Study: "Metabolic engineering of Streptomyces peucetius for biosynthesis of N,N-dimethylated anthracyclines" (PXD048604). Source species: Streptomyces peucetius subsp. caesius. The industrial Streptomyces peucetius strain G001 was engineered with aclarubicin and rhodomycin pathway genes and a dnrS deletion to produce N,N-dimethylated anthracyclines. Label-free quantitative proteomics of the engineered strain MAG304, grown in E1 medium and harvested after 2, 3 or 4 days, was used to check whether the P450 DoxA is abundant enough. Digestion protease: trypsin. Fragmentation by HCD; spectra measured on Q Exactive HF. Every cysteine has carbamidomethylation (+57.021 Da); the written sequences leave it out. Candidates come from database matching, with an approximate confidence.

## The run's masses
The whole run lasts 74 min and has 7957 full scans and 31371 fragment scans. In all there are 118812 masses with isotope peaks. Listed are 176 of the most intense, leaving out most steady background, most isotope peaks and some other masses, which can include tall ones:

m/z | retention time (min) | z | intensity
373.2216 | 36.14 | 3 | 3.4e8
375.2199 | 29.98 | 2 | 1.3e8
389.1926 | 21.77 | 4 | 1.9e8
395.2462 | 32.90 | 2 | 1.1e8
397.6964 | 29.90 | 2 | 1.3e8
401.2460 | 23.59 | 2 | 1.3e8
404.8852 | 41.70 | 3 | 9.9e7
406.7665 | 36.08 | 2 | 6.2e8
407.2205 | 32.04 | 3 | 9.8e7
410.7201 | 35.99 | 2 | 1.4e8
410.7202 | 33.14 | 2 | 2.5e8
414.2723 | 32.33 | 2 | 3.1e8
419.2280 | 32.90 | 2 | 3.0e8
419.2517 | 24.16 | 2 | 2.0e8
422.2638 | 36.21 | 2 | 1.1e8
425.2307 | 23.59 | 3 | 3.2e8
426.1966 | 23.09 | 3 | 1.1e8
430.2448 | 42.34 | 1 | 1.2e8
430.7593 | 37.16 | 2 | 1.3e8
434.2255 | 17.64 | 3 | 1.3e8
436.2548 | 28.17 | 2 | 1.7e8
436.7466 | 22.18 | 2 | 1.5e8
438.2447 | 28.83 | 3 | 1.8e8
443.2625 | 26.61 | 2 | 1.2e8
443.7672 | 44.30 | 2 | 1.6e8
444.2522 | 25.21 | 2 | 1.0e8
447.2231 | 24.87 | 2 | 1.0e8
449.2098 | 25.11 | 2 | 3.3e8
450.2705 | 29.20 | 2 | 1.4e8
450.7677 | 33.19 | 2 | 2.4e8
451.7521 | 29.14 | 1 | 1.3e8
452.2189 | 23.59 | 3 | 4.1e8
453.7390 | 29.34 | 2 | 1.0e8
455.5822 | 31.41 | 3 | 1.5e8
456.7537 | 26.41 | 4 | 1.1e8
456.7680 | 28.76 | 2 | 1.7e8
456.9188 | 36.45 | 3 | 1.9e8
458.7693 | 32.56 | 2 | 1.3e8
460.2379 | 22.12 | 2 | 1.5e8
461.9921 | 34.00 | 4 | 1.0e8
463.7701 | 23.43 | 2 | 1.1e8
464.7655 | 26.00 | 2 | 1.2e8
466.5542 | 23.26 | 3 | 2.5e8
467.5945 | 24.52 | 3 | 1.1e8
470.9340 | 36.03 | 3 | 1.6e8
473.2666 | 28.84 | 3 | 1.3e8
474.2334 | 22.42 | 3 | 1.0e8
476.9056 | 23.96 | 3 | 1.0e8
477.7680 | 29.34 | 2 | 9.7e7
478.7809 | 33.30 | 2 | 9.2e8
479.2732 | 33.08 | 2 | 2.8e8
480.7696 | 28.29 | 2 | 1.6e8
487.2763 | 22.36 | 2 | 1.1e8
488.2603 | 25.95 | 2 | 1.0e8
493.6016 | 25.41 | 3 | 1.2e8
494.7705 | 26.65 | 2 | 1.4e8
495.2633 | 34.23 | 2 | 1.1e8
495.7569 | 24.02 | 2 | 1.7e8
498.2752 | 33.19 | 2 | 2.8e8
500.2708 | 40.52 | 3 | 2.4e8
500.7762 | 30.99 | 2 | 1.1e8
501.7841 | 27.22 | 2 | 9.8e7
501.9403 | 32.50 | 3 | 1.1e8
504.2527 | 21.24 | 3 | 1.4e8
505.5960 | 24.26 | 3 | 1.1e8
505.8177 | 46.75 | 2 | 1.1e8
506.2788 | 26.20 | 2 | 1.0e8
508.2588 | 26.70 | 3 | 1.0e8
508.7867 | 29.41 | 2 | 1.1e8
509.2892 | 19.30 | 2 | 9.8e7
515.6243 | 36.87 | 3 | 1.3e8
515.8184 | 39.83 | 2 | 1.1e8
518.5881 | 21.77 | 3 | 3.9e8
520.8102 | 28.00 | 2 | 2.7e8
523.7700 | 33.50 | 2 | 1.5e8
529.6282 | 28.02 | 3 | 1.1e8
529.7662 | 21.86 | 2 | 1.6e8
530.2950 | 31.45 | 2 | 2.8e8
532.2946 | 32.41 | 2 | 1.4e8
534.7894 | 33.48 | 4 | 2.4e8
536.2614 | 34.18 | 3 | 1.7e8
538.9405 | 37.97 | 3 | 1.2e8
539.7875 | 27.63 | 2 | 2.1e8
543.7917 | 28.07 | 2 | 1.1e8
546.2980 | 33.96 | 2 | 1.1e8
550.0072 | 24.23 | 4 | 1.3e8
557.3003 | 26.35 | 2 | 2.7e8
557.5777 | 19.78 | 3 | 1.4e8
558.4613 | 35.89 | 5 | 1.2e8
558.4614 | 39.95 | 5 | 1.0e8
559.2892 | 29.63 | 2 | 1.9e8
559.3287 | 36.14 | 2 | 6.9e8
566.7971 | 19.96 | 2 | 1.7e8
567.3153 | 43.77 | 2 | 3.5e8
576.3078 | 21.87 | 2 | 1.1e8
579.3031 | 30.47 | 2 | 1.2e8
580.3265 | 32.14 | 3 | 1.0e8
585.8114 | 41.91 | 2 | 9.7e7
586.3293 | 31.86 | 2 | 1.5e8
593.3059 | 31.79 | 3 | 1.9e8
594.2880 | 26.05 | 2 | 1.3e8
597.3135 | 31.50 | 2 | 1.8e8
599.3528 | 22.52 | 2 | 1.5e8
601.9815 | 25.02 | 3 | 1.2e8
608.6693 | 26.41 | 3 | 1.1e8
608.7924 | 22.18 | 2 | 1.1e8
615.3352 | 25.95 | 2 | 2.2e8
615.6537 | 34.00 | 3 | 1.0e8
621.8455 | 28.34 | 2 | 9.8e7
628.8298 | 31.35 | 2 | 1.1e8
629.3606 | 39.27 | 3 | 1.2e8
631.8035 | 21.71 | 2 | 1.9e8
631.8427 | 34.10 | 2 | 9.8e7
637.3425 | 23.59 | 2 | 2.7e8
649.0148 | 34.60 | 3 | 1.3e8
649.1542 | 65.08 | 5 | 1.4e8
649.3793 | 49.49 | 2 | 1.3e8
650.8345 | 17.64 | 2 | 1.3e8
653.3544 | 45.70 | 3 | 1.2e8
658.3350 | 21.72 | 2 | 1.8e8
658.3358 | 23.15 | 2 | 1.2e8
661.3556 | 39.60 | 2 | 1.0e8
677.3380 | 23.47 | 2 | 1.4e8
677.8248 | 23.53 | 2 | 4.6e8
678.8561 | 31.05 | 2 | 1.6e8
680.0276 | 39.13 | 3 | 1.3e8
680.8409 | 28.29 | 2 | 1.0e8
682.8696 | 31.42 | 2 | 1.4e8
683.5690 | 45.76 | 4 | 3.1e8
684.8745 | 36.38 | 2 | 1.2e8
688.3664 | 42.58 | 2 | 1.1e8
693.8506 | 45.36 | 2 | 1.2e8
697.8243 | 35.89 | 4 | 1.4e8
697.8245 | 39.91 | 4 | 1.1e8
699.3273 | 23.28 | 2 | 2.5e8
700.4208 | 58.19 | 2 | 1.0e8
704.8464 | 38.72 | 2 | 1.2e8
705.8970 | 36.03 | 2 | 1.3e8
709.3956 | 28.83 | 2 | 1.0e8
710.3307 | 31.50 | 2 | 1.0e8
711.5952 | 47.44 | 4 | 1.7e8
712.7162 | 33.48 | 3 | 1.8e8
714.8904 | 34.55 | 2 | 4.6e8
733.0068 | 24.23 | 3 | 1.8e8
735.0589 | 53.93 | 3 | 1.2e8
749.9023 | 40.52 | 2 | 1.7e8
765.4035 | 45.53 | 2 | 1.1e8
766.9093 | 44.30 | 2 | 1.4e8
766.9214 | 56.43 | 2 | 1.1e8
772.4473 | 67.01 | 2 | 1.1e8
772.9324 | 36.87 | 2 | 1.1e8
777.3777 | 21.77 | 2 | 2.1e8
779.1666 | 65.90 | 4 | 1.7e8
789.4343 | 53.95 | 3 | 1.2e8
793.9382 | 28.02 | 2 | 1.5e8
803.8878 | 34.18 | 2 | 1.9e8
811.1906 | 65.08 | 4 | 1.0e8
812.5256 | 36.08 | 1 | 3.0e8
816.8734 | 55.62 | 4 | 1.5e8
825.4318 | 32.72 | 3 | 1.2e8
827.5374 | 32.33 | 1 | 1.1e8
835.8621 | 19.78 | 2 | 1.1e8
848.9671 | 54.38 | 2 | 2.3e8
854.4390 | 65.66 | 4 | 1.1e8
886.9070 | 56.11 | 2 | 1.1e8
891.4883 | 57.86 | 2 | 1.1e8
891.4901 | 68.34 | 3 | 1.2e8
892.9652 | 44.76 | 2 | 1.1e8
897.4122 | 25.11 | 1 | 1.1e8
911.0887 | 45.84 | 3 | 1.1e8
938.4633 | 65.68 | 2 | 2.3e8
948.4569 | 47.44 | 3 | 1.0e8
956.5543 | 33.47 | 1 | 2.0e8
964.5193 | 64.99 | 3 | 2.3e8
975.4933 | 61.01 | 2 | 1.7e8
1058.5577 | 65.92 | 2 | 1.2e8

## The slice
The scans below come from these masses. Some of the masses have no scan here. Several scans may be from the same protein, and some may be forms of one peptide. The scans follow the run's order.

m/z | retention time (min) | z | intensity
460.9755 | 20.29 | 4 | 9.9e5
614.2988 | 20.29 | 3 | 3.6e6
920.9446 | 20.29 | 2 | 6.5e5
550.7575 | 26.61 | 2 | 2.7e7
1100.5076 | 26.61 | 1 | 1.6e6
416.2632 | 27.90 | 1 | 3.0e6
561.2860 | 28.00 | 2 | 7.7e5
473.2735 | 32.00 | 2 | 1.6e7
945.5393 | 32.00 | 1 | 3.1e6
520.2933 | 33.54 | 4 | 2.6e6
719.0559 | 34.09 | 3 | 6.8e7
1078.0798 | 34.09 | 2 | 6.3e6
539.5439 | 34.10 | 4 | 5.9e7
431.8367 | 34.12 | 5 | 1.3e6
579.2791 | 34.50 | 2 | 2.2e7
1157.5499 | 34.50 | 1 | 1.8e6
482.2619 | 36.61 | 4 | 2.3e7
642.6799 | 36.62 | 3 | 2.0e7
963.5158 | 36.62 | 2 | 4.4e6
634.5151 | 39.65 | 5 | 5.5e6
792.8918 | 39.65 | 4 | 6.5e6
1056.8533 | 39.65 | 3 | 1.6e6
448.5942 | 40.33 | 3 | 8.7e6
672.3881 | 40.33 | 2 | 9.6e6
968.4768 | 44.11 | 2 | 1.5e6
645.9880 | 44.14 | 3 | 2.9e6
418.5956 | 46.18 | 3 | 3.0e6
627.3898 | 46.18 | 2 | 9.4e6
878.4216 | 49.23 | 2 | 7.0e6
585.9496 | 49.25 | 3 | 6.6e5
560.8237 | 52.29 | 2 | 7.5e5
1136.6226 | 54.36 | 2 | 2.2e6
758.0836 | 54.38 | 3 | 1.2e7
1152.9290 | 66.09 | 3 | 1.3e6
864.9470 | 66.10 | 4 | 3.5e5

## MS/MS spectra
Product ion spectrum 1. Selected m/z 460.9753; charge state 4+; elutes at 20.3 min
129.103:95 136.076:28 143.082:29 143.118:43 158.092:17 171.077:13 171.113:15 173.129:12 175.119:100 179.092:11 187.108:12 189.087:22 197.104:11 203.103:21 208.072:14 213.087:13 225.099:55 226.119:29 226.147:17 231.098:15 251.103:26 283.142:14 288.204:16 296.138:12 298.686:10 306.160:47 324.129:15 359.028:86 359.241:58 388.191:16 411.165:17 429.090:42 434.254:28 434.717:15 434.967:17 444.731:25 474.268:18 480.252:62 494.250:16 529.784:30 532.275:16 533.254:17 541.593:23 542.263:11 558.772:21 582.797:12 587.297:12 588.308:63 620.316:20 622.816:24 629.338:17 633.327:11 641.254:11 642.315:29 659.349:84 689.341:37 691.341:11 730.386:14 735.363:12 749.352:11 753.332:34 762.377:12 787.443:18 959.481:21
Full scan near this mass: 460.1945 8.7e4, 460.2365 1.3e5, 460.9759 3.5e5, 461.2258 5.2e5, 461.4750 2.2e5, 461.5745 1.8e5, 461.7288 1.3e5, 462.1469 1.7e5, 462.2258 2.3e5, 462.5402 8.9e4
Leading candidate: AATESHADVGDKANDAIR (secure)
Peaks accounted for:
175.119  y1
659.349  y6
588.308  y5
480.252  y9++
359.241  y3
529.784  y10++
226.119  b3-H2O
143.082  b2
642.315  y6-NH3
622.816  y12++
474.268  y4
787.443  y7
533.254  y15+++
158.092  y1-NH3
411.165  int(SHAD)
288.204  y2
324.129  int(HAD)
296.138  int(SHA)
587.297  y11++
691.341  y13++

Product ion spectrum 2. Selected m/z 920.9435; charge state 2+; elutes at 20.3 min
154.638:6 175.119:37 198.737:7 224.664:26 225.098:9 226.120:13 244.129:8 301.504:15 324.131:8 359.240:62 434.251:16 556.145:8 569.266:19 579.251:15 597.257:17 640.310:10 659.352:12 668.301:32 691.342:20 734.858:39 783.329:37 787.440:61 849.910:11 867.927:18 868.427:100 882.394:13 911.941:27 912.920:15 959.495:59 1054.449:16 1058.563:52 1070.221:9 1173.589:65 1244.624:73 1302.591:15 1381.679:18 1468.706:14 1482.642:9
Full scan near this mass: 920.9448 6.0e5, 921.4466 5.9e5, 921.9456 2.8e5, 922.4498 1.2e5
The same neutral mass as scan 1, in a different charge state and at about the same time. Recurring here: that scan's y1, y3, y6, y7 and y13++.
Leading candidate: AATESHADVGDKANDAIR (secure)
Peaks accounted for:
1244.624  y12
1173.589  y11
359.240  y3
787.440  y7
959.495  y9
1058.563  y10
734.858  y14++
175.119  y1
783.329  b8
668.301  b7
911.941  parent-H2O++
691.342  y13++
569.266  a6
1381.679  y13
597.257  b6
1054.449  b11
579.251  b6-H2O
1468.706  y14
882.394  b9
226.120  b3-H2O
659.352  y6
849.910  y16++
225.098  int(SH)
1482.642  b15
244.129  b3
324.131  int(HAD)

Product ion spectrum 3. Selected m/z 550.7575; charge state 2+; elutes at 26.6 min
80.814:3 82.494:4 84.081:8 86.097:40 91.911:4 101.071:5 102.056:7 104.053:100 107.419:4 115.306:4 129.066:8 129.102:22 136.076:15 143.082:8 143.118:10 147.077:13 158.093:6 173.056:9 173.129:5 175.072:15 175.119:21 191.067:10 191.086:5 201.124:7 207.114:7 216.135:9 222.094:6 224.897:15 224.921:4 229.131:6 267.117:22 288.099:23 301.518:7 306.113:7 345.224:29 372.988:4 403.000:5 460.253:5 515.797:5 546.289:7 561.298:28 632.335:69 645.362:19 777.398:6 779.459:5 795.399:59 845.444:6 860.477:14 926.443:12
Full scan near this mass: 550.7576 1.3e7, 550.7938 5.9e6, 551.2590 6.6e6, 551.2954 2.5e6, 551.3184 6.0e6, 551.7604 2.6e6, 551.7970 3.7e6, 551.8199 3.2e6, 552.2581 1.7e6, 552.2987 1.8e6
Leading candidate: SSMYATDVAR (secure)
From: Multifunctional oxoglutarate decarboxylase/oxoglutarate dehydrogenase thiamine pyrophosphate-binding subunit/dihydrolipoyllysine-residue succinyltransferase subunit (OGH68_24680, A0ABY6IBF5)
Peaks accounted for:
104.053  imm M
632.335  y6
795.399  y7
345.224  y3
561.298  y5
288.099  b3-H2O
175.119  y1
175.072  b2
136.076  imm Y
147.077  a2
926.443  y8
306.113  b3
158.093  y1-NH3
229.131  y2-NH3
777.398  y7-H2O
460.253  y4

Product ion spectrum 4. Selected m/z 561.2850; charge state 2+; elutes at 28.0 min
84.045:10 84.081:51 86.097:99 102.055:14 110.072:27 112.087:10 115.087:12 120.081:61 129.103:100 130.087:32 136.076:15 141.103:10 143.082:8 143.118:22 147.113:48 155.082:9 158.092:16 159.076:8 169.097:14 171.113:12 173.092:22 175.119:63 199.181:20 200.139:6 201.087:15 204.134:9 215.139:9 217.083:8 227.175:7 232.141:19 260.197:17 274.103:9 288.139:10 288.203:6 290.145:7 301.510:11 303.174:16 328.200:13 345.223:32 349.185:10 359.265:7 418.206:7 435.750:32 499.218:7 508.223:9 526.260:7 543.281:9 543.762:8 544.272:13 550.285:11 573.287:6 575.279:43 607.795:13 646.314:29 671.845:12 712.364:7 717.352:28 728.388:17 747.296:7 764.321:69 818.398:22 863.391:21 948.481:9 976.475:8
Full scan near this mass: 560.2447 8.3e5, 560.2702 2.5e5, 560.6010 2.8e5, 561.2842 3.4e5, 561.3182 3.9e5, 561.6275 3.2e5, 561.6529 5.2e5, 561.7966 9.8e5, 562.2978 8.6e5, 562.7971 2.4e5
Leading candidate: VGFTAAPESSR (secure)
From: Multifunctional oxoglutarate decarboxylase/oxoglutarate dehydrogenase thiamine pyrophosphate-binding subunit/dihydrolipoyllysine-residue succinyltransferase subunit (OGH68_24680, A0ABY6IBF5)
Peaks accounted for:
129.103  a2
175.119  y1
120.081  imm F
575.279  y5
646.314  y6
717.352  y7
818.398  y8
158.092  y1-NH3
102.055  imm E
349.185  y3
288.139  y5++
112.087  imm R-NH3
84.045  imm E-H2O

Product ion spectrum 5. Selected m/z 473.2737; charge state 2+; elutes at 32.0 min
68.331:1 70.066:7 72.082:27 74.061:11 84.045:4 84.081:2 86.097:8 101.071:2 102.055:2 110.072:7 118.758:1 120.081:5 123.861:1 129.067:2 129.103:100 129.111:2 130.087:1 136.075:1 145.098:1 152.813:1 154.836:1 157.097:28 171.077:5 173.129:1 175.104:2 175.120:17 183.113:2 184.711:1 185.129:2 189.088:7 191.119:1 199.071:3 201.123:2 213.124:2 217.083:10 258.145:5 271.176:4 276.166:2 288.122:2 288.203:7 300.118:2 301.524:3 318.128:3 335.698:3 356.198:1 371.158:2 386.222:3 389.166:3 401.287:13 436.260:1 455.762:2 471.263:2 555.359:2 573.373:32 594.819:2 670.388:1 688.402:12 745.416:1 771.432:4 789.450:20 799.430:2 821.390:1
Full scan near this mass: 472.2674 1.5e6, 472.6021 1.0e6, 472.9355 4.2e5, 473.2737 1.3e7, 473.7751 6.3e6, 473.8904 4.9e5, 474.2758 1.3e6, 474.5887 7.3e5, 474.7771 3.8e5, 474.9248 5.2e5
Leading candidate: GVTDTAIIR (secure)
From: Multifunctional oxoglutarate decarboxylase/oxoglutarate dehydrogenase thiamine pyrophosphate-binding subunit/dihydrolipoyllysine-residue succinyltransferase subunit (OGH68_24680, A0ABY6IBF5)
Peaks accounted for:
129.103  a2
573.373  y5
157.097  b2
72.082  imm V
789.450  y7
175.120  y1
401.287  y3
688.402  y6
74.061  imm T
217.083  int(TD)
86.097  imm L/I
288.203  y2
189.088  int(TD-CO)
258.145  b3
271.176  y2-NH3
771.432  b8
386.222  y7-H2O++
389.166  int(TDTA)
199.071  int(TD-H2O)
318.128  int(TDT)
335.698  y6-H2O++
201.123  int(VT)
300.118  int(TDT-H2O)
183.113  int(VT-H2O)
555.359  y5-H2O
185.129  int(AI)
288.122  int(DTA)
670.388  y6-H2O
173.129  int(VT-CO)

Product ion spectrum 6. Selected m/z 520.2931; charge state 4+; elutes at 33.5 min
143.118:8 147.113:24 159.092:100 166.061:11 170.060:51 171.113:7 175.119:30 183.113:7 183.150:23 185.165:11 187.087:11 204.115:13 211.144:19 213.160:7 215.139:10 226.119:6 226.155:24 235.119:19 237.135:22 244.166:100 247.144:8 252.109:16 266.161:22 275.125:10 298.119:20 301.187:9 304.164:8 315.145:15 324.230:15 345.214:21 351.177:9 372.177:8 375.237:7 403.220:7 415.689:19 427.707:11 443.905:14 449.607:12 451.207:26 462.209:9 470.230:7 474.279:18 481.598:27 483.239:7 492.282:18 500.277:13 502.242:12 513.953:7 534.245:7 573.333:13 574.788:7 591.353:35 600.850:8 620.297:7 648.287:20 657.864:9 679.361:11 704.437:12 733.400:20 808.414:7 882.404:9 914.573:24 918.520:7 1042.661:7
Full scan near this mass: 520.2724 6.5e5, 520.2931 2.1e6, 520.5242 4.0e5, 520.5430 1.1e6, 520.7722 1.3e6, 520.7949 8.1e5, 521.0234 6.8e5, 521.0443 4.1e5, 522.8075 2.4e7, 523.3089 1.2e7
Leading candidate: WQVHNPHHKPLIVFTPK (secure)
From: Multifunctional oxoglutarate decarboxylase/oxoglutarate dehydrogenase thiamine pyrophosphate-binding subunit/dihydrolipoyllysine-residue succinyltransferase subunit (OGH68_24680, A0ABY6IBF5)
Peaks accounted for:
159.092  imm W
244.166  y2
591.353  y5
147.113  y1
914.573  y8
226.155  y2-H2O
183.150  int(PL-CO)
237.135  int(VH)
266.161  int(HK)
345.214  y3
648.287  b5-NH3
298.119  b2-NH3
211.144  int(PL)
235.119  int(PH)
492.282  y4
252.109  int(HN)
315.145  b2
324.230  int(PLI)
500.277  int(PHHK)
704.437  y6
185.165  int(IV-CO)
275.125  int(HH)
351.177  int(VHN)
882.404  b7-NH3
372.177  int(PHH)
247.144  int(VF)
403.220  int(HHK)
534.245  b4-NH3
213.160  int(IV)
1042.661  y9

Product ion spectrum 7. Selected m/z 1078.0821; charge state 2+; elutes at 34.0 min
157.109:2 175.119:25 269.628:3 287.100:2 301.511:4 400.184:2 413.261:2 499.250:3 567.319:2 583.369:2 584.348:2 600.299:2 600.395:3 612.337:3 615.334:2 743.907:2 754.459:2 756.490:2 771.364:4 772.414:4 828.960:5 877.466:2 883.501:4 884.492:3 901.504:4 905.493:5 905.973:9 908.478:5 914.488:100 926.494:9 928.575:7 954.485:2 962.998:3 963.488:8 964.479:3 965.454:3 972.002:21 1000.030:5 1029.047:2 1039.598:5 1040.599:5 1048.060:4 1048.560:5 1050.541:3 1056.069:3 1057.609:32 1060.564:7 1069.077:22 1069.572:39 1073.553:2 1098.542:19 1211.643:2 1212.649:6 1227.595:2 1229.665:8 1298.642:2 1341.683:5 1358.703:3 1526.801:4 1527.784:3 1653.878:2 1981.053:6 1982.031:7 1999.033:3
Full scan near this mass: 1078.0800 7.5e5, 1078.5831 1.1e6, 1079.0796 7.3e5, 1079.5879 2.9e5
Leading candidate: VLDGNLGKEGDEATGVAVVRR (secure)
Peaks accounted for:
914.488  y18++
1069.572  parent-NH3++
1057.609  y10
175.119  y1
1069.077  parent-H2O++
972.002  y19++
1098.542  b11
905.973  y18-NH3++
926.494  b9
1229.665  y12
963.488  y19-NH3++
928.575  y9
1981.053  b20
1212.649  y12-NH3
1341.683  y13-NH3
828.960  y16++
1040.599  y10-NH3
1039.598  y10-H2O
905.493  y18-H2O++
908.478  b9-H2O
772.414  y15++
1526.801  y15-NH3
612.337  b6
600.395  y5
1358.703  y13
962.998  y19-H2O++
499.250  b5
287.100  int(DGN)
400.184  int(LDGN)
615.334  y12++
157.109  y1-H2O
877.466  y17-NH3++
756.490  y7
1298.642  b13
583.369  y5-NH3
1227.595  b12
413.261  y3-NH3
1211.643  y12-H2O
743.907  y14++

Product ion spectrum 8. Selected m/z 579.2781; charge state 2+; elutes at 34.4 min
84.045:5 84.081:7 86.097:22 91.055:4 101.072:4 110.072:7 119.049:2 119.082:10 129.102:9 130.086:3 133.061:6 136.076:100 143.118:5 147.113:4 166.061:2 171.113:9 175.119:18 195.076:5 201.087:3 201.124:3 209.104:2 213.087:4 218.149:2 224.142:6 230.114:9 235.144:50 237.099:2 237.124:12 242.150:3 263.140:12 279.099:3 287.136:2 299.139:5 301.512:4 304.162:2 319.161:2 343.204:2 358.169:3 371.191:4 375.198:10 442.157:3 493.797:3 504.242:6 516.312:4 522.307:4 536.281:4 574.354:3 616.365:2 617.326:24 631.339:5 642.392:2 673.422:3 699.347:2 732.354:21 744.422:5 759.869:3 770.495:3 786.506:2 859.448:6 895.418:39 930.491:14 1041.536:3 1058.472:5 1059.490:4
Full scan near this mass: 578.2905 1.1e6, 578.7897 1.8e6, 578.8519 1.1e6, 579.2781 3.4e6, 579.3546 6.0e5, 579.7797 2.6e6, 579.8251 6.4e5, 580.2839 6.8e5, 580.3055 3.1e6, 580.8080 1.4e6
Leading candidate: VYYDLEAER (secure)
From: Multifunctional oxoglutarate decarboxylase/oxoglutarate dehydrogenase thiamine pyrophosphate-binding subunit/dihydrolipoyllysine-residue succinyltransferase subunit (OGH68_24680, A0ABY6IBF5)
Peaks accounted for:
136.076  imm Y
235.144  a2
895.418  y7
617.326  y5
86.097  imm L/I
732.354  y6
175.119  y1
263.140  b2
375.198  y3
504.242  y4
1058.472  y8
84.045  imm E-H2O
279.099  int(YD)
201.087  int(EA)
358.169  y3-NH3
304.162  y2
287.136  y2-NH3

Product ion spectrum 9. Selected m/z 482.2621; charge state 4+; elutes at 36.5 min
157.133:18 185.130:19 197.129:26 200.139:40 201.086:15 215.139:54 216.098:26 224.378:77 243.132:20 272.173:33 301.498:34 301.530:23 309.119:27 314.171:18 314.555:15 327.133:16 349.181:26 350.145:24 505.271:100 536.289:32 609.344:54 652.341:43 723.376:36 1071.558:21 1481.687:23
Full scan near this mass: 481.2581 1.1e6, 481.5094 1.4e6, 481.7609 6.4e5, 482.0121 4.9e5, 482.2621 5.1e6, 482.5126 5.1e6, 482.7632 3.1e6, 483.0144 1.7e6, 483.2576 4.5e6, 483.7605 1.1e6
Leading candidate: IAESQVNIPDHITVHPR (probable)
From: Multifunctional oxoglutarate decarboxylase/oxoglutarate dehydrogenase thiamine pyrophosphate-binding subunit/dihydrolipoyllysine-residue succinyltransferase subunit (OGH68_24680, A0ABY6IBF5)
Peaks accounted for:
609.344  y5
272.173  y2
536.289  y9++
350.145  int(PDH)
1071.558  y9
185.130  b2
157.133  a2
314.171  b3

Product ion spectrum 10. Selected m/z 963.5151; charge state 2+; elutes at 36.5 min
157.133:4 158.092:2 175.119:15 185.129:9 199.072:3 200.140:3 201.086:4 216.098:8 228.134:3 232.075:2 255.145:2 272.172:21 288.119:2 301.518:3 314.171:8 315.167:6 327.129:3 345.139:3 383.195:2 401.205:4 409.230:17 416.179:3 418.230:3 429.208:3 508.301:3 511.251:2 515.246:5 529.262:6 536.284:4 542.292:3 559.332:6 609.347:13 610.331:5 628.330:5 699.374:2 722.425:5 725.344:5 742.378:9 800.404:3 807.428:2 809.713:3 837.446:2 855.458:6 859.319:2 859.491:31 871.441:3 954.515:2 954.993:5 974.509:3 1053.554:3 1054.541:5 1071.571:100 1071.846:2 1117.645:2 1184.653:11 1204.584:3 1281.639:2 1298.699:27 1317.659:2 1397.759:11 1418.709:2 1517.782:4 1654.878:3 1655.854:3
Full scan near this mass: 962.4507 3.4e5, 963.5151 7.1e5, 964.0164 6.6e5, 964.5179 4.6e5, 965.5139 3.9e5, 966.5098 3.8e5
Same neutral mass as scan 9, in a different charge state and at about the same time. Recurring here: that scan's b2, b3, y2, y5, y9 and y9++.
Leading candidate: IAESQVNIPDHITVHPR (secure)
From: Multifunctional oxoglutarate decarboxylase/oxoglutarate dehydrogenase thiamine pyrophosphate-binding subunit/dihydrolipoyllysine-residue succinyltransferase subunit (OGH68_24680, A0ABY6IBF5)
Peaks accounted for:
1071.571  y9
859.491  y7
1298.699  y11
272.172  y2
409.230  y3
175.119  y1
609.347  y5
1184.653  y10
1397.759  y12
742.378  b7
185.129  b2
314.171  b3
216.098  int(SQ)
855.458  b8
529.262  b5
315.167  int(SQV)
628.330  b6
722.425  y6
725.344  b7-NH3
610.331  b6-H2O
1054.541  y9-NH3
954.993  parent-NH3++
157.133  a2
201.086  int(AE)
1517.782  b14
401.205  b4
536.284  y9++
974.509  y8
228.134  int(QV)
1204.584  b11
416.179  int(AESQ)
429.208  int(SQVN)
327.129  int(ESQ-H2O)
345.139  int(ESQ)
1654.878  b15
1053.554  y9-H2O
508.301  y4
200.140  int(QV-CO)
871.441  y15++
511.251  b5-H2O
699.374  y12++
954.515  parent-H2O++
288.119  int(AES)
158.092  y1-NH3
383.195  b4-H2O
1317.659  b12
1418.709  b13
837.446  b8-H2O
255.145  y2-NH3

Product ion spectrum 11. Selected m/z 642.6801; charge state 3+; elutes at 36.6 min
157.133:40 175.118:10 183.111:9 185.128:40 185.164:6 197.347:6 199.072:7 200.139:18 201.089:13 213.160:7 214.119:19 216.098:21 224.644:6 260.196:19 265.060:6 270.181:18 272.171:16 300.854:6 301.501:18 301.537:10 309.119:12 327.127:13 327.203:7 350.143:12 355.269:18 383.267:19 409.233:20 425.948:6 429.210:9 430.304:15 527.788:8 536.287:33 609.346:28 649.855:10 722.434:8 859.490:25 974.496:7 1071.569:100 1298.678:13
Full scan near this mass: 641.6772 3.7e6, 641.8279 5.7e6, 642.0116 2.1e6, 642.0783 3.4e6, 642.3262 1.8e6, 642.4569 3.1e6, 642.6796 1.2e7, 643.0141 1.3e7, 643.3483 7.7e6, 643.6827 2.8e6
Same neutral mass as scan 9, in a different charge state and at about the same time. Recurring here: scan 9's b2, y2, y5, y9 and y9++.
Leading candidate: IAESQVNIPDHITVHPR (secure)
From: Multifunctional oxoglutarate decarboxylase/oxoglutarate dehydrogenase thiamine pyrophosphate-binding subunit/dihydrolipoyllysine-residue succinyltransferase subunit (OGH68_24680, A0ABY6IBF5)
Peaks accounted for:
1071.569  y9
157.133  a2
185.128  b2
536.287  y9++
609.346  y5
859.490  y7
216.098  int(SQ)
409.233  y3
214.119  int(VN)
272.171  y2
201.089  int(AE)
350.143  int(PDH)
175.118  y1
649.855  y11++
429.210  int(SQVN)
722.434  y6
327.203  int(VNI)

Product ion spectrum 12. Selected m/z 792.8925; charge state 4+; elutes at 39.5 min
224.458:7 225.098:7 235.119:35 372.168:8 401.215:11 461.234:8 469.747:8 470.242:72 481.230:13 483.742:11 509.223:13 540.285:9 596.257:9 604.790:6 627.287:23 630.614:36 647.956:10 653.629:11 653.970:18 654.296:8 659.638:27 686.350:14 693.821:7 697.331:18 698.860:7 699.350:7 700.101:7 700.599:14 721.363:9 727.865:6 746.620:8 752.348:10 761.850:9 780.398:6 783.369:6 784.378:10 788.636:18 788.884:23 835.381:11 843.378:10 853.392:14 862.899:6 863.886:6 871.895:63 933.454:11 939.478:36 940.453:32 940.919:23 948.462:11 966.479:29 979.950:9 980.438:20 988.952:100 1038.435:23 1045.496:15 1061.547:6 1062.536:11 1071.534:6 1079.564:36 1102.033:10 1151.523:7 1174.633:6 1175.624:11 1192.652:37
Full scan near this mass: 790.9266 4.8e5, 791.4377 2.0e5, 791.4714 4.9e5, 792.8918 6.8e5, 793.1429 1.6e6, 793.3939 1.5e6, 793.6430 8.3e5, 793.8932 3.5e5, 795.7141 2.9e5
Leading candidate: WGQHSGVTLLLPHGYEGQGPDHSSARPER (secure)
From: Multifunctional oxoglutarate decarboxylase/oxoglutarate dehydrogenase thiamine pyrophosphate-binding subunit/dihydrolipoyllysine-residue succinyltransferase subunit (OGH68_24680, A0ABY6IBF5)
Peaks accounted for:
988.952  y18++
470.242  y8++
871.895  y16++
1192.652  b11
1079.564  b10
939.478  y8
235.119  int(PH)
966.479  b9
659.638  y18+++
788.884  parent-NH3++++ isotope
627.287  y17+++
980.438  y18-NH3++
788.636  parent-NH3++++
697.331  y13++
1045.496  y19++
853.392  b8
509.223  b4
481.230  a4
401.215  y3
948.462  b9-H2O
1175.624  b11-NH3
1062.536  b10-NH3
483.742  b9++
835.381  b8-H2O
1102.033  y20++
843.378  y15++
752.348  b7
979.950  y18-H2O++
540.285  b10++
761.850  y14++
596.257  b5
372.168  b3
461.234  y8-H2O++
700.101  y26++++
225.098  int(HS)
1061.547  b10-H2O
1174.633  b11-H2O
604.790  y11++
862.899  y16-H2O++

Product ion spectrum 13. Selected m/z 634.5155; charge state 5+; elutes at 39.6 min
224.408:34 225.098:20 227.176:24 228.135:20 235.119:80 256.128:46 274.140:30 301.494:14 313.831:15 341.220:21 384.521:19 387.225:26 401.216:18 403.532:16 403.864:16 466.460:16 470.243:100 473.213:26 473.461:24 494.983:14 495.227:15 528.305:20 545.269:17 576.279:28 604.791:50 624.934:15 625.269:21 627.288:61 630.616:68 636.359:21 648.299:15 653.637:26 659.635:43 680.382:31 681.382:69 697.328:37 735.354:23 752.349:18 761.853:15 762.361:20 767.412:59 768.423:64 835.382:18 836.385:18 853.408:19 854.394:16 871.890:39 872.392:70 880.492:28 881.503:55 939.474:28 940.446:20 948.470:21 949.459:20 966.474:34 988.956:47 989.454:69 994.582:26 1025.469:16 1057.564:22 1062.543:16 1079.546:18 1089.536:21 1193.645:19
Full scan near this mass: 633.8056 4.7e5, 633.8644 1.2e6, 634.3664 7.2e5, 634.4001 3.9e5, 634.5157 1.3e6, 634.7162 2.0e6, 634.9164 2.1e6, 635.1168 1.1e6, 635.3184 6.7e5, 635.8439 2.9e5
Same neutral mass as scan 12, at another charge and at about the same time. Recurring here: that scan's y8++, y11++, y13++, y14++, y16++, y17+++, y18++ and y18+++.
Leading candidate: WGQHSGVTLLLPHGYEGQGPDHSSARPER (probable)
From: Multifunctional oxoglutarate decarboxylase/oxoglutarate dehydrogenase thiamine pyrophosphate-binding subunit/dihydrolipoyllysine-residue succinyltransferase subunit (OGH68_24680, A0ABY6IBF5)
Peaks accounted for:
470.243  y8++
872.392  y16++ isotope
989.454  y18++ isotope
627.288  y17+++
604.791  y11++
988.956  y18++
659.635  y18+++
871.890  y16++
697.328  y13++
966.474  b9
576.279  y10++
939.474  y8
636.359  b12-H2O++
948.470  b9-H2O
949.459  b9-NH3
762.361  y14++ isotope
384.521  y10+++
853.408  b8
836.385  b8-H2O isotope
1079.546  b10
835.382  b8-H2O
401.216  y3
752.349  b7
403.864  y11+++ isotope
403.532  y11+++
1062.543  b10-NH3
313.831  y8+++
761.853  y14++

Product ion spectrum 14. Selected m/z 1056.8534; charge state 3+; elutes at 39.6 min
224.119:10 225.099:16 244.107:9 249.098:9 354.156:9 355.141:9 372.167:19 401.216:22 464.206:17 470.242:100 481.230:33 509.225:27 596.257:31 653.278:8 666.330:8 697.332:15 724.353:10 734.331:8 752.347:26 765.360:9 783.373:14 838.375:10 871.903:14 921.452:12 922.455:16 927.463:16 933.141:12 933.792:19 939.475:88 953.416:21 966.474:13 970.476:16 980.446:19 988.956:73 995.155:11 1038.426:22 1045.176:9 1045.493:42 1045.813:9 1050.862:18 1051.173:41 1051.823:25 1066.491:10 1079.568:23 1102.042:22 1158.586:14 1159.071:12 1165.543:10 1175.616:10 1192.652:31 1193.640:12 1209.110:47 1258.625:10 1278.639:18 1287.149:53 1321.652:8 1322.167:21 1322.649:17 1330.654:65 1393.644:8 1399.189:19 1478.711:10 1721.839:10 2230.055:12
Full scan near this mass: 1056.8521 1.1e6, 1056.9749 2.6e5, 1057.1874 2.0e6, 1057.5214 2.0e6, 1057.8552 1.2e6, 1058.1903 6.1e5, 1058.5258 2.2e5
Same neutral mass as scan 12, in a different charge state and at about the same time. Recurring here: scan 12's y3, y8, y8++, y13++, y16++, y18++, y19++ and y20++.
Leading candidate: WGQHSGVTLLLPHGYEGQGPDHSSARPER (secure)
From: Multifunctional oxoglutarate decarboxylase/oxoglutarate dehydrogenase thiamine pyrophosphate-binding subunit/dihydrolipoyllysine-residue succinyltransferase subunit (OGH68_24680, A0ABY6IBF5)
Peaks accounted for:
470.242  y8++
939.475  y8
988.956  y18++
1330.654  y25++
1287.149  y24++
1209.110  y22++
1045.493  y19++
1051.173  parent-NH3+++
481.230  a4
596.257  b5
1192.652  b11
509.225  b4
752.347  b7
1079.568  b10
1102.042  y20++
401.216  y3
1322.167  y25-NH3++
980.446  y18-NH3++
372.167  b3
1399.189  y26++
1278.639  y24-NH3++
1050.862  parent-H2O+++
225.099  int(HS)
922.455  y8-NH3
697.332  y13++
1158.586  y21++
871.903  y16++
966.474  b9
921.452  y8-H2O
2230.055  b21
724.353  a7
1175.616  b11-NH3
1258.625  y23++
355.141  b3-NH3
354.156  b3-H2O
244.107  b2
653.278  b6
1393.644  y13
734.331  b7-H2O
1321.652  y25-H2O++

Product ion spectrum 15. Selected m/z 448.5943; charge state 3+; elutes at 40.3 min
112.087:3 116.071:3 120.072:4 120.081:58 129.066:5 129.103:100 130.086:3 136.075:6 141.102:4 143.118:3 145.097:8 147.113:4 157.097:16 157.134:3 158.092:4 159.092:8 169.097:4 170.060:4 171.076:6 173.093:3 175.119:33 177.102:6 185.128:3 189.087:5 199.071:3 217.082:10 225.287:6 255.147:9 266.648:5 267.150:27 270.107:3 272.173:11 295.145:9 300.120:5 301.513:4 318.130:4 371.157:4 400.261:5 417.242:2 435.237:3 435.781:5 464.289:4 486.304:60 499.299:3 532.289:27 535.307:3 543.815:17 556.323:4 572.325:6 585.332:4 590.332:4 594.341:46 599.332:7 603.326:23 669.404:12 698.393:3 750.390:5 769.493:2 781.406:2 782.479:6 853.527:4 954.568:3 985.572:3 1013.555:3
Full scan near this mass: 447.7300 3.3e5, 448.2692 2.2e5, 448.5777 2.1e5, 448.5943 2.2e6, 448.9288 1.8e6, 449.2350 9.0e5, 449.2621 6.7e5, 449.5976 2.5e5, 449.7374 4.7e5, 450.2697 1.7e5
Leading candidate: GVTDTAIIRLER (secure)
From: Multifunctional oxoglutarate decarboxylase/oxoglutarate dehydrogenase thiamine pyrophosphate-binding subunit/dihydrolipoyllysine-residue succinyltransferase subunit (OGH68_24680, A0ABY6IBF5)
Peaks accounted for:
129.103  a2
486.304  y8++
594.341  y10++
175.119  y1
543.815  y9++
157.097  b2
669.404  y5-NH3
217.082  int(TD)
145.097  int(TA-CO)
782.479  y6-NH3
400.261  y6++
189.087  int(TD-CO)
435.781  y7++
300.120  int(TDT-H2O)
318.130  int(TDT)
853.527  y7-NH3
556.323  y4-NH3
585.332  b11++
158.092  y1-NH3
112.087  imm R-NH3
199.071  int(TD-H2O)
173.093  int(TA)
185.128  int(AI)
157.134  int(AI-CO)
535.307  y9-NH3++
954.568  y8-NH3
417.242  y3
Likely co-fragmented peptide: FFAPYPR, charge 2, m/z 449.24; its peaks: y2 272.173, b2 295.145, y3 435.237, y4 532.289, y5 603.326, y6 750.390

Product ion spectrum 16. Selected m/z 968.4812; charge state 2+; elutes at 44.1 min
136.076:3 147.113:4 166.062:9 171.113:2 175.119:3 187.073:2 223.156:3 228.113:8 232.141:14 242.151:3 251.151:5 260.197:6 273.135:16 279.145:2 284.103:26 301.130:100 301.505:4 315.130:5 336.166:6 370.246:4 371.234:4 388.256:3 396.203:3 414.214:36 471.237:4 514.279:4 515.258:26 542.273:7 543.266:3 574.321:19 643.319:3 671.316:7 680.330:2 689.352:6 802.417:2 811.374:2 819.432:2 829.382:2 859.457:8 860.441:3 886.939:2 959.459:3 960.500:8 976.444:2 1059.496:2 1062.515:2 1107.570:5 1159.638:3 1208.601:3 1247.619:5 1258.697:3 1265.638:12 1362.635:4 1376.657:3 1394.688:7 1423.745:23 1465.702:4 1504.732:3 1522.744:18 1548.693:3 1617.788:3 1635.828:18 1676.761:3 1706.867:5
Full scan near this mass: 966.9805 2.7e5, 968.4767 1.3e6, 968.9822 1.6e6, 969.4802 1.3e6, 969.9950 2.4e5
Leading candidate: YHLGAEGTFTGLDGEQIK (secure)
From: Multifunctional oxoglutarate decarboxylase/oxoglutarate dehydrogenase thiamine pyrophosphate-binding subunit/dihydrolipoyllysine-residue succinyltransferase subunit (OGH68_24680, A0ABY6IBF5)
Peaks accounted for:
301.130  b2
414.214  b3
574.321  y5
1522.744  y15
1635.828  y16
273.135  a2
1265.638  y12
859.457  y8
960.500  y9
671.316  b6
1394.688  y13
542.273  b5
689.352  y6
260.197  y2
315.130  int(GEQ)
1107.570  y10
1247.619  b12
251.151  int(HL)
471.237  b4
147.113  y1
514.279  a5
371.234  y3-NH3
1362.635  b13
1465.702  y14
370.246  y3-H2O
388.256  y3
1208.601  y11
396.203  b3-H2O
136.076  imm Y
1376.657  y13-H2O
1676.761  b16
223.156  int(HL-CO)
643.319  a6
1548.693  b15
1504.732  y15-H2O
242.151  int(QI)
959.459  parent-H2O++
976.444  b9
886.939  y17++
829.382  b8
811.374  b8-H2O
171.113  int(LG)
187.073  int(EG)
1059.496  b10-H2O

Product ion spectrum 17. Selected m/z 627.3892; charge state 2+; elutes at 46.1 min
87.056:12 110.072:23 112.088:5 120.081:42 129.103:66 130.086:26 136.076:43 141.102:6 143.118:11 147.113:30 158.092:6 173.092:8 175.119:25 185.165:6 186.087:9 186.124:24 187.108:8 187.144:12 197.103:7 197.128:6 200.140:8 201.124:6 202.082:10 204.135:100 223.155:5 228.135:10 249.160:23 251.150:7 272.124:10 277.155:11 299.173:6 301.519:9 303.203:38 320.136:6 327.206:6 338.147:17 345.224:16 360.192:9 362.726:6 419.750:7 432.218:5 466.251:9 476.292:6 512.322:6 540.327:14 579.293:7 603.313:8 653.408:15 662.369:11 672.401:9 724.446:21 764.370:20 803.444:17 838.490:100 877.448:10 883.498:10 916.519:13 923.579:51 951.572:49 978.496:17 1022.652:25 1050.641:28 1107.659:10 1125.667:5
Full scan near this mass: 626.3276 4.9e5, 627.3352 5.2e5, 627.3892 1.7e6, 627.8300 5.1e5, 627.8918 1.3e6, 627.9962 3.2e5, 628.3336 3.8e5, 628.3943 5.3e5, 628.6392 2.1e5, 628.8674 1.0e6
Leading candidate: GRLNVLANIVGK (secure)
From: Multifunctional oxoglutarate decarboxylase/oxoglutarate dehydrogenase thiamine pyrophosphate-binding subunit/dihydrolipoyllysine-residue succinyltransferase subunit (OGH68_24680, A0ABY6IBF5)
Peaks accounted for:
838.490  b8
204.135  y2
129.103  y1-H2O
923.579  a9
951.572  b9
303.203  y3
147.113  y1
1050.641  b10
130.086  y1-NH3
1022.652  a10
186.124  y2-H2O
724.446  b7
653.408  b6
540.327  b5
87.056  imm N
1107.659  b11
228.135  int(LN)
186.087  int(AN)
187.108  y2-NH3
200.140  int(LN-CO)
197.103  b2-NH3
419.750  b8++
327.206  b6++
476.292  b9++
362.726  b7++
299.173  int(LAN)
158.092  int(AN-CO)
112.088  imm R-NH3
Likely co-fragmented peptide: YLTIGQFGAER, charge 2, m/z 627.83; its peaks: y1 175.119, b2 277.155, y4 432.218, y7 764.370, y8 877.448, y9 978.496

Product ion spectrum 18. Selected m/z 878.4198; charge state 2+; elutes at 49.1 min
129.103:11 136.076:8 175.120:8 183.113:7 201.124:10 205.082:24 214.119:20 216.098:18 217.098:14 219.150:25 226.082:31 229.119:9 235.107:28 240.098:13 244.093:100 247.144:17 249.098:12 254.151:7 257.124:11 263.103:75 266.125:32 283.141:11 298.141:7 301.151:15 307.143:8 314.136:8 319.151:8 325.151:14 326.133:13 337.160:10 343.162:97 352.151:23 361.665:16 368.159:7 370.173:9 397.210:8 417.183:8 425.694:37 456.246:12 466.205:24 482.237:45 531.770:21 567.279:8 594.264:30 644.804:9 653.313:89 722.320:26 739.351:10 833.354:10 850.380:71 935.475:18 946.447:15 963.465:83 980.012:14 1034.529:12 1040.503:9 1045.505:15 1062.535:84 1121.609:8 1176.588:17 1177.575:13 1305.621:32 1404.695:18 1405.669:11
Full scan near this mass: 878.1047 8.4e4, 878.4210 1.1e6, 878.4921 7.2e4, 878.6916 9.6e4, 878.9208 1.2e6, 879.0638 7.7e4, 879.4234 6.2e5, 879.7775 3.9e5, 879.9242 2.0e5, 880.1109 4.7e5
Leading candidate: HQAEQQQLVNEVFDA (secure)
From: Multifunctional oxoglutarate decarboxylase/oxoglutarate dehydrogenase thiamine pyrophosphate-binding subunit/dihydrolipoyllysine-residue succinyltransferase subunit (OGH68_24680, A0ABY6IBF5)
Peaks accounted for:
244.093  int(NE)
343.162  int(VNE)
653.313  b11++
1062.535  b9
963.465  b8
263.103  int(FD)
850.380  b7
482.237  b8++
425.694  b7++
266.125  b2
1305.621  b11
226.082  int(NE-H2O)
594.264  b5
235.107  int(FD-CO)
722.320  b6
219.150  int(VF-CO)
205.082  y2
466.205  b4
352.151  y3
531.770  b9++
214.119  int(VN)
1404.695  b12
935.475  a8
216.098  int(NE-CO)
247.144  int(VF)
1176.588  b10
946.447  b8-NH3
1045.505  b9-NH3
325.151  int(VNE-H2O)
249.098  b2-NH3
456.246  int(LVNE)
257.124  int(QQ)
833.354  b7-NH3
337.160  b3
201.124  int(EV-CO)
644.804  b11-NH3++
229.119  int(EV)
319.151  b3-H2O
417.183  b7-NH3++

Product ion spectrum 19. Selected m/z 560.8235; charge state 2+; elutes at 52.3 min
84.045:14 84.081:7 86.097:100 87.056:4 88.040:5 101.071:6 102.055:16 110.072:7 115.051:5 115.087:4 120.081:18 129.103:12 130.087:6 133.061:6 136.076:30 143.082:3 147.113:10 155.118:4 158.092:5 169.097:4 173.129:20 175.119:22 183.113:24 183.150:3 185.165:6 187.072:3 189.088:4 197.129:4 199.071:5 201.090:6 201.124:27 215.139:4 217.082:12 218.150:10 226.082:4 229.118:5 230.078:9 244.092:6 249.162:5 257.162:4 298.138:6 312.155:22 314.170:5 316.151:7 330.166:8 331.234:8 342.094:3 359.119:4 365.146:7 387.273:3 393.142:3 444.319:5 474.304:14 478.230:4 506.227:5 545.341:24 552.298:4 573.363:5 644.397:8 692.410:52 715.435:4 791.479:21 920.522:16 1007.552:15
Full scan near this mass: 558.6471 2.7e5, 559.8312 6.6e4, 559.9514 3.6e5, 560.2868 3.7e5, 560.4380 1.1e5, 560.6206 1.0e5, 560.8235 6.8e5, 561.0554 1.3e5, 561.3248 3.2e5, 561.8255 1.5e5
Leading candidate: ISEVFASLVR (secure)
From: Ectoine hydroxylase (thpD, A0ABY6I3P5)
Peaks accounted for:
86.097  imm L/I
692.410  y6
201.124  b2
183.113  b2-H2O
545.341  y5
175.119  y1
312.155  b3-H2O
791.479  y7
173.129  a2
120.081  imm F
102.055  imm E
920.522  y8
1007.552  y9
474.304  y4
84.045  imm E-H2O
217.082  int(SE)
330.166  b3
316.151  int(SEV)
298.138  int(SEV-H2O)
199.071  int(SE-H2O)
229.118  int(EV)
158.092  y1-NH3
257.162  y2-NH3
189.088  int(SE-CO)
387.273  y3
Likely co-fragmented peptide: GGDYLVDQDAAEILAK, charge 3, m/z 559.95; its peaks: b2 115.051, y1 147.113, y2 218.150, b3 230.078, y3 331.234, b4 393.142, y4 444.319, b5 506.227, y5 573.363, y6 644.397, y7 715.435

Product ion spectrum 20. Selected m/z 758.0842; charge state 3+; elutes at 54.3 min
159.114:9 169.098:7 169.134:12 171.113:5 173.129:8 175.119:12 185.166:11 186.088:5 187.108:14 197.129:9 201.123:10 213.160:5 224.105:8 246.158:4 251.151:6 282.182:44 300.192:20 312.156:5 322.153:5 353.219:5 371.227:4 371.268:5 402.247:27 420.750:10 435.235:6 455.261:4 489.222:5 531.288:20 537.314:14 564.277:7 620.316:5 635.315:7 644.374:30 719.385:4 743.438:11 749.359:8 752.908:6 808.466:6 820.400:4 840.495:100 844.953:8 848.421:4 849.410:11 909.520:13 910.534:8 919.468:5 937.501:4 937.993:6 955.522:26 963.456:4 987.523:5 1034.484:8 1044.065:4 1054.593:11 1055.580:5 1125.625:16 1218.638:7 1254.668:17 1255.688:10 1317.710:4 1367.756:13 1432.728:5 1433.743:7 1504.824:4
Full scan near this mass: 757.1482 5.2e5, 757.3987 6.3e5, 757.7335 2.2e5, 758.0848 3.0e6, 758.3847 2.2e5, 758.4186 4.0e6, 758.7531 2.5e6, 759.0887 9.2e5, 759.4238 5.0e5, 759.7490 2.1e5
Leading candidate: VSLVANPSHLEAVDPVLEGVAR (secure)
From: Multifunctional oxoglutarate decarboxylase/oxoglutarate dehydrogenase thiamine pyrophosphate-binding subunit/dihydrolipoyllysine-residue succinyltransferase subunit (OGH68_24680, A0ABY6IBF5)
Peaks accounted for:
840.495  y8
282.182  b3-H2O
644.374  y6
402.247  y4
955.522  y9
300.192  b3
531.288  y5
1254.668  y12
1125.625  y11
187.108  b2
1367.756  y13
169.134  int(PV-CO)
175.119  y1
185.166  int(LV-CO)
743.438  y7
1054.593  y10
201.123  int(SL)
420.750  y8++
197.129  int(PV)
159.114  a2
173.129  int(SL-CO)
844.953  y16++
1218.638  b12
169.098  b2-H2O
635.315  int(PSHLEA)
1433.743  b14 isotope
564.277  int(PSHLE)
752.908  y14++
251.151  int(HL)
435.235  int(PSHL)
213.160  int(LV)
1432.728  b14
322.153  int(PSH)
171.113  int(VA)
186.088  int(AN)
312.156  int(VDP)
371.227  int(SLVA)
1317.710  b13
246.158  y2
937.501  y18++
1504.824  y14

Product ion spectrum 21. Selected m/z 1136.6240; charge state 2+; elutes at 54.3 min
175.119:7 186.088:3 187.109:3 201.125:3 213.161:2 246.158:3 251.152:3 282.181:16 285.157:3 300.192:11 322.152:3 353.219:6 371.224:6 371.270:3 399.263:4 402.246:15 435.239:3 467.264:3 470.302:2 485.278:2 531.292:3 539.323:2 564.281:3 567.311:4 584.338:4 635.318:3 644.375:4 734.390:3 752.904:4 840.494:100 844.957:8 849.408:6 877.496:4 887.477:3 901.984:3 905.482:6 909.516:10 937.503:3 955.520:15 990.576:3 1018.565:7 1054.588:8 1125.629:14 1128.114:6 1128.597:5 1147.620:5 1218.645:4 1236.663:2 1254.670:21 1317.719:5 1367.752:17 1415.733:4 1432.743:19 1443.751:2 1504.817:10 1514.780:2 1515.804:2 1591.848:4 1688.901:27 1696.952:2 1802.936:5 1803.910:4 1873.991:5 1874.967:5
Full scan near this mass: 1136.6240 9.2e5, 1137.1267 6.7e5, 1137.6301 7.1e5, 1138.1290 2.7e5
Same neutral mass as scan 20, at another charge and at about the same time. The peaks in common include scan 20's y10, y11, y12, y13, y14, y14++, y16++ and y18++.
Leading candidate: VSLVANPSHLEAVDPVLEGVAR (secure)
From: Multifunctional oxoglutarate decarboxylase/oxoglutarate dehydrogenase thiamine pyrophosphate-binding subunit/dihydrolipoyllysine-residue succinyltransferase subunit (OGH68_24680, A0ABY6IBF5)
Peaks accounted for:
840.494  y8
1688.901  y16
1254.670  y12
1432.743  b14
1367.752  y13
282.181  b3-H2O
402.246  y4
955.520  y9
1125.629  y11
300.192  b3
1504.817  y14
844.957  y16++
1054.588  y10
175.119  y1
1018.565  b10
1128.114  parent-NH3++
905.482  b9
1873.991  y18
1802.936  y17
1147.620  b11
1317.719  b13
584.338  b6
1591.848  y15
877.496  a9
567.311  b6-NH3
399.263  b4
1415.733  b14-NH3
1218.645  b12
752.904  y14++
644.375  y6
937.503  y18++
564.281  int(PSHLE)
635.318  int(PSHLEA)
531.292  y5
887.477  b9-H2O
435.239  int(PSHL)
285.157  int(VAN)
246.158  y2
201.125  int(SL)
990.576  a10
251.152  int(HL)
187.109  b2
322.152  int(PSH)
186.088  int(AN)
901.984  y17++
470.302  b5
1236.663  y12-H2O
213.161  int(LV)

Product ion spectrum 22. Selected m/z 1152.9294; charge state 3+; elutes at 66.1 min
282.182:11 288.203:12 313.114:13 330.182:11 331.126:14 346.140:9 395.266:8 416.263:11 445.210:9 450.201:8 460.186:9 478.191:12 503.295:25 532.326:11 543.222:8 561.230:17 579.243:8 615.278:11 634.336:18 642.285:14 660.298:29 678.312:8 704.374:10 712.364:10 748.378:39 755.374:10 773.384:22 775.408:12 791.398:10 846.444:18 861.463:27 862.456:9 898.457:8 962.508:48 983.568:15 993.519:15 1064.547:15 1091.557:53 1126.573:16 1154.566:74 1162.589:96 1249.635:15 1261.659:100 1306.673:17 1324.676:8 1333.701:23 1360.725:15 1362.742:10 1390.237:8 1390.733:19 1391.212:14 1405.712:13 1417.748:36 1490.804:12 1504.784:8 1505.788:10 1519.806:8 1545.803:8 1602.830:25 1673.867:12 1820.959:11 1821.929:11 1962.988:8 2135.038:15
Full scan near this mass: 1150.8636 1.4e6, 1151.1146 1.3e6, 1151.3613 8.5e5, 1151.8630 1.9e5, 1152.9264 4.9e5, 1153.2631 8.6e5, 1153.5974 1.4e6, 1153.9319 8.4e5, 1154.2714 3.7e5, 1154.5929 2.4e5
Leading candidate: GGTDFTVLPIALHGDAAFAGQGVVAETLNMSQLR (secure)
From: Multifunctional oxoglutarate decarboxylase/oxoglutarate dehydrogenase thiamine pyrophosphate-binding subunit/dihydrolipoyllysine-residue succinyltransferase subunit (OGH68_24680, A0ABY6IBF5)
Peaks accounted for:
1261.659  y11
1162.589  y10
1091.557  y9
962.508  y8
748.378  y6
1417.748  y13
660.298  b7-H2O
861.463  y7
1602.830  y15
503.295  y4
1333.701  y26++
773.384  b8-H2O
1390.733  y27++ isotope
634.336  y5
561.230  b6-H2O
2135.038  y21
1360.725  y12
331.126  b4
313.114  b4-H2O
1673.867  y16
288.203  y2
478.191  b5
532.326  int(PIALH)
416.263  y3
282.182  int(PIA)
791.398  b8
460.186  b5-H2O
450.201  a5
678.312  b7
395.266  int(LPIA)
579.243  b6
1390.237  y27++
1545.803  y14
1324.676  y26-H2O++

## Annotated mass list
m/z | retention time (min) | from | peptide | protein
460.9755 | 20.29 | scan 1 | AATESHADVGDKANDAIR | -
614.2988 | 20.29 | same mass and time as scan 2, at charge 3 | AATESHADVGDKANDAIR | -
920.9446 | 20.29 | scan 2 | AATESHADVGDKANDAIR | -
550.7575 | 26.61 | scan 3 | SSMYATDVAR | Multifunctional oxoglutarate decarboxylase/oxoglutarate dehydrogenase thiamine pyrophosphate-binding subunit/dihydrolipoyllysine-residue succinyltransferase subunit (A0ABY6IBF5)
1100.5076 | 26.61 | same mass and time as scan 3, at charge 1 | SSMYATDVAR | Multifunctional oxoglutarate decarboxylase/oxoglutarate dehydrogenase thiamine pyrophosphate-binding subunit/dihydrolipoyllysine-residue succinyltransferase subunit (A0ABY6IBF5)
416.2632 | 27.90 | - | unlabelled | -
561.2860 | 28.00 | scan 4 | VGFTAAPESSR | Multifunctional oxoglutarate decarboxylase/oxoglutarate dehydrogenase thiamine pyrophosphate-binding subunit/dihydrolipoyllysine-residue succinyltransferase subunit (A0ABY6IBF5)
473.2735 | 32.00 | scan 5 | GVTDTAIIR | Multifunctional oxoglutarate decarboxylase/oxoglutarate dehydrogenase thiamine pyrophosphate-binding subunit/dihydrolipoyllysine-residue succinyltransferase subunit (A0ABY6IBF5)
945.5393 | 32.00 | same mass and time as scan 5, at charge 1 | GVTDTAIIR | Multifunctional oxoglutarate decarboxylase/oxoglutarate dehydrogenase thiamine pyrophosphate-binding subunit/dihydrolipoyllysine-residue succinyltransferase subunit (A0ABY6IBF5)
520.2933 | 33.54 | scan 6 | WQVHNPHHKPLIVFTPK | Multifunctional oxoglutarate decarboxylase/oxoglutarate dehydrogenase thiamine pyrophosphate-binding subunit/dihydrolipoyllysine-residue succinyltransferase subunit (A0ABY6IBF5)
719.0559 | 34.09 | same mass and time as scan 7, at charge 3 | VLDGNLGKEGDEATGVAVVRR | -
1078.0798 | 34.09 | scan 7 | VLDGNLGKEGDEATGVAVVRR | -
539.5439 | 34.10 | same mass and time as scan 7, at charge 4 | VLDGNLGKEGDEATGVAVVRR | -
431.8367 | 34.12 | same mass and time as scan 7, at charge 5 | VLDGNLGKEGDEATGVAVVRR | -
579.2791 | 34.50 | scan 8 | VYYDLEAER | Multifunctional oxoglutarate decarboxylase/oxoglutarate dehydrogenase thiamine pyrophosphate-binding subunit/dihydrolipoyllysine-residue succinyltransferase subunit (A0ABY6IBF5)
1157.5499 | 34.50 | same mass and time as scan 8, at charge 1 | VYYDLEAER | Multifunctional oxoglutarate decarboxylase/oxoglutarate dehydrogenase thiamine pyrophosphate-binding subunit/dihydrolipoyllysine-residue succinyltransferase subunit (A0ABY6IBF5)
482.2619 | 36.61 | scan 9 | IAESQVNIPDHITVHPR | Multifunctional oxoglutarate decarboxylase/oxoglutarate dehydrogenase thiamine pyrophosphate-binding subunit/dihydrolipoyllysine-residue succinyltransferase subunit (A0ABY6IBF5)
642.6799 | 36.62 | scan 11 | IAESQVNIPDHITVHPR | Multifunctional oxoglutarate decarboxylase/oxoglutarate dehydrogenase thiamine pyrophosphate-binding subunit/dihydrolipoyllysine-residue succinyltransferase subunit (A0ABY6IBF5)
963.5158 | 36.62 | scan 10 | IAESQVNIPDHITVHPR | Multifunctional oxoglutarate decarboxylase/oxoglutarate dehydrogenase thiamine pyrophosphate-binding subunit/dihydrolipoyllysine-residue succinyltransferase subunit (A0ABY6IBF5)
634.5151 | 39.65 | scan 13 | WGQHSGVTLLLPHGYEGQGPDHSSARPER | Multifunctional oxoglutarate decarboxylase/oxoglutarate dehydrogenase thiamine pyrophosphate-binding subunit/dihydrolipoyllysine-residue succinyltransferase subunit (A0ABY6IBF5)
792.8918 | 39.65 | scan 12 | WGQHSGVTLLLPHGYEGQGPDHSSARPER | Multifunctional oxoglutarate decarboxylase/oxoglutarate dehydrogenase thiamine pyrophosphate-binding subunit/dihydrolipoyllysine-residue succinyltransferase subunit (A0ABY6IBF5)
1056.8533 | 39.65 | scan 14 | WGQHSGVTLLLPHGYEGQGPDHSSARPER | Multifunctional oxoglutarate decarboxylase/oxoglutarate dehydrogenase thiamine pyrophosphate-binding subunit/dihydrolipoyllysine-residue succinyltransferase subunit (A0ABY6IBF5)
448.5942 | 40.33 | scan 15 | GVTDTAIIRLER | Multifunctional oxoglutarate decarboxylase/oxoglutarate dehydrogenase thiamine pyrophosphate-binding subunit/dihydrolipoyllysine-residue succinyltransferase subunit (A0ABY6IBF5)
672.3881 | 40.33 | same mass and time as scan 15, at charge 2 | GVTDTAIIRLER | Multifunctional oxoglutarate decarboxylase/oxoglutarate dehydrogenase thiamine pyrophosphate-binding subunit/dihydrolipoyllysine-residue succinyltransferase subunit (A0ABY6IBF5)
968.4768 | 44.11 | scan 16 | YHLGAEGTFTGLDGEQIK | Multifunctional oxoglutarate decarboxylase/oxoglutarate dehydrogenase thiamine pyrophosphate-binding subunit/dihydrolipoyllysine-residue succinyltransferase subunit (A0ABY6IBF5)
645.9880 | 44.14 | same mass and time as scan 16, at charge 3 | YHLGAEGTFTGLDGEQIK | Multifunctional oxoglutarate decarboxylase/oxoglutarate dehydrogenase thiamine pyrophosphate-binding subunit/dihydrolipoyllysine-residue succinyltransferase subunit (A0ABY6IBF5)
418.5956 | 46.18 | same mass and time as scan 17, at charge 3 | GRLNVLANIVGK | Multifunctional oxoglutarate decarboxylase/oxoglutarate dehydrogenase thiamine pyrophosphate-binding subunit/dihydrolipoyllysine-residue succinyltransferase subunit (A0ABY6IBF5)
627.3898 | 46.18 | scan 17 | GRLNVLANIVGK | Multifunctional oxoglutarate decarboxylase/oxoglutarate dehydrogenase thiamine pyrophosphate-binding subunit/dihydrolipoyllysine-residue succinyltransferase subunit (A0ABY6IBF5)
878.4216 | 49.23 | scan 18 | HQAEQQQLVNEVFDA | Multifunctional oxoglutarate decarboxylase/oxoglutarate dehydrogenase thiamine pyrophosphate-binding subunit/dihydrolipoyllysine-residue succinyltransferase subunit (A0ABY6IBF5)
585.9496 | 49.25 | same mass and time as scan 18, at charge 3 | HQAEQQQLVNEVFDA | Multifunctional oxoglutarate decarboxylase/oxoglutarate dehydrogenase thiamine pyrophosphate-binding subunit/dihydrolipoyllysine-residue succinyltransferase subunit (A0ABY6IBF5)
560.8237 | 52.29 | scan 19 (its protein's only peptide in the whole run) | ISEVFASLVR | thpD (rests on one peptide)
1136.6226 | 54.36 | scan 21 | VSLVANPSHLEAVDPVLEGVAR | Multifunctional oxoglutarate decarboxylase/oxoglutarate dehydrogenase thiamine pyrophosphate-binding subunit/dihydrolipoyllysine-residue succinyltransferase subunit (A0ABY6IBF5)
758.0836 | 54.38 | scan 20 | VSLVANPSHLEAVDPVLEGVAR | Multifunctional oxoglutarate decarboxylase/oxoglutarate dehydrogenase thiamine pyrophosphate-binding subunit/dihydrolipoyllysine-residue succinyltransferase subunit (A0ABY6IBF5)
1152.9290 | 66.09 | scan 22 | GGTDFTVLPIALHGDAAFAGQGVVAETLNMSQLR | Multifunctional oxoglutarate decarboxylase/oxoglutarate dehydrogenase thiamine pyrophosphate-binding subunit/dihydrolipoyllysine-residue succinyltransferase subunit (A0ABY6IBF5)
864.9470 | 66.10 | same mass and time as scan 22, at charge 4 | GGTDFTVLPIALHGDAAFAGQGVVAETLNMSQLR | Multifunctional oxoglutarate decarboxylase/oxoglutarate dehydrogenase thiamine pyrophosphate-binding subunit/dihydrolipoyllysine-residue succinyltransferase subunit (A0ABY6IBF5)

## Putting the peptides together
- Scans 3, 4, 5, 6, 8, 9, 10, 11, 12, 13, 14, 15, 16, 17, 18, 20, 21 and 22: 13 peptides of Multifunctional oxoglutarate decarboxylase/oxoglutarate dehydrogenase thiamine pyrophosphate-binding subunit/dihydrolipoyllysine-residue succinyltransferase subunit (OGH68_24680, A0ABY6IBF5). These scans cover residues 584-595, 621-660, 669-702, 718-738, 880-896, 1030-1058, 1085-1101, 1145-1153, 1157-1168 and 1247-1261 of its 1261 residues.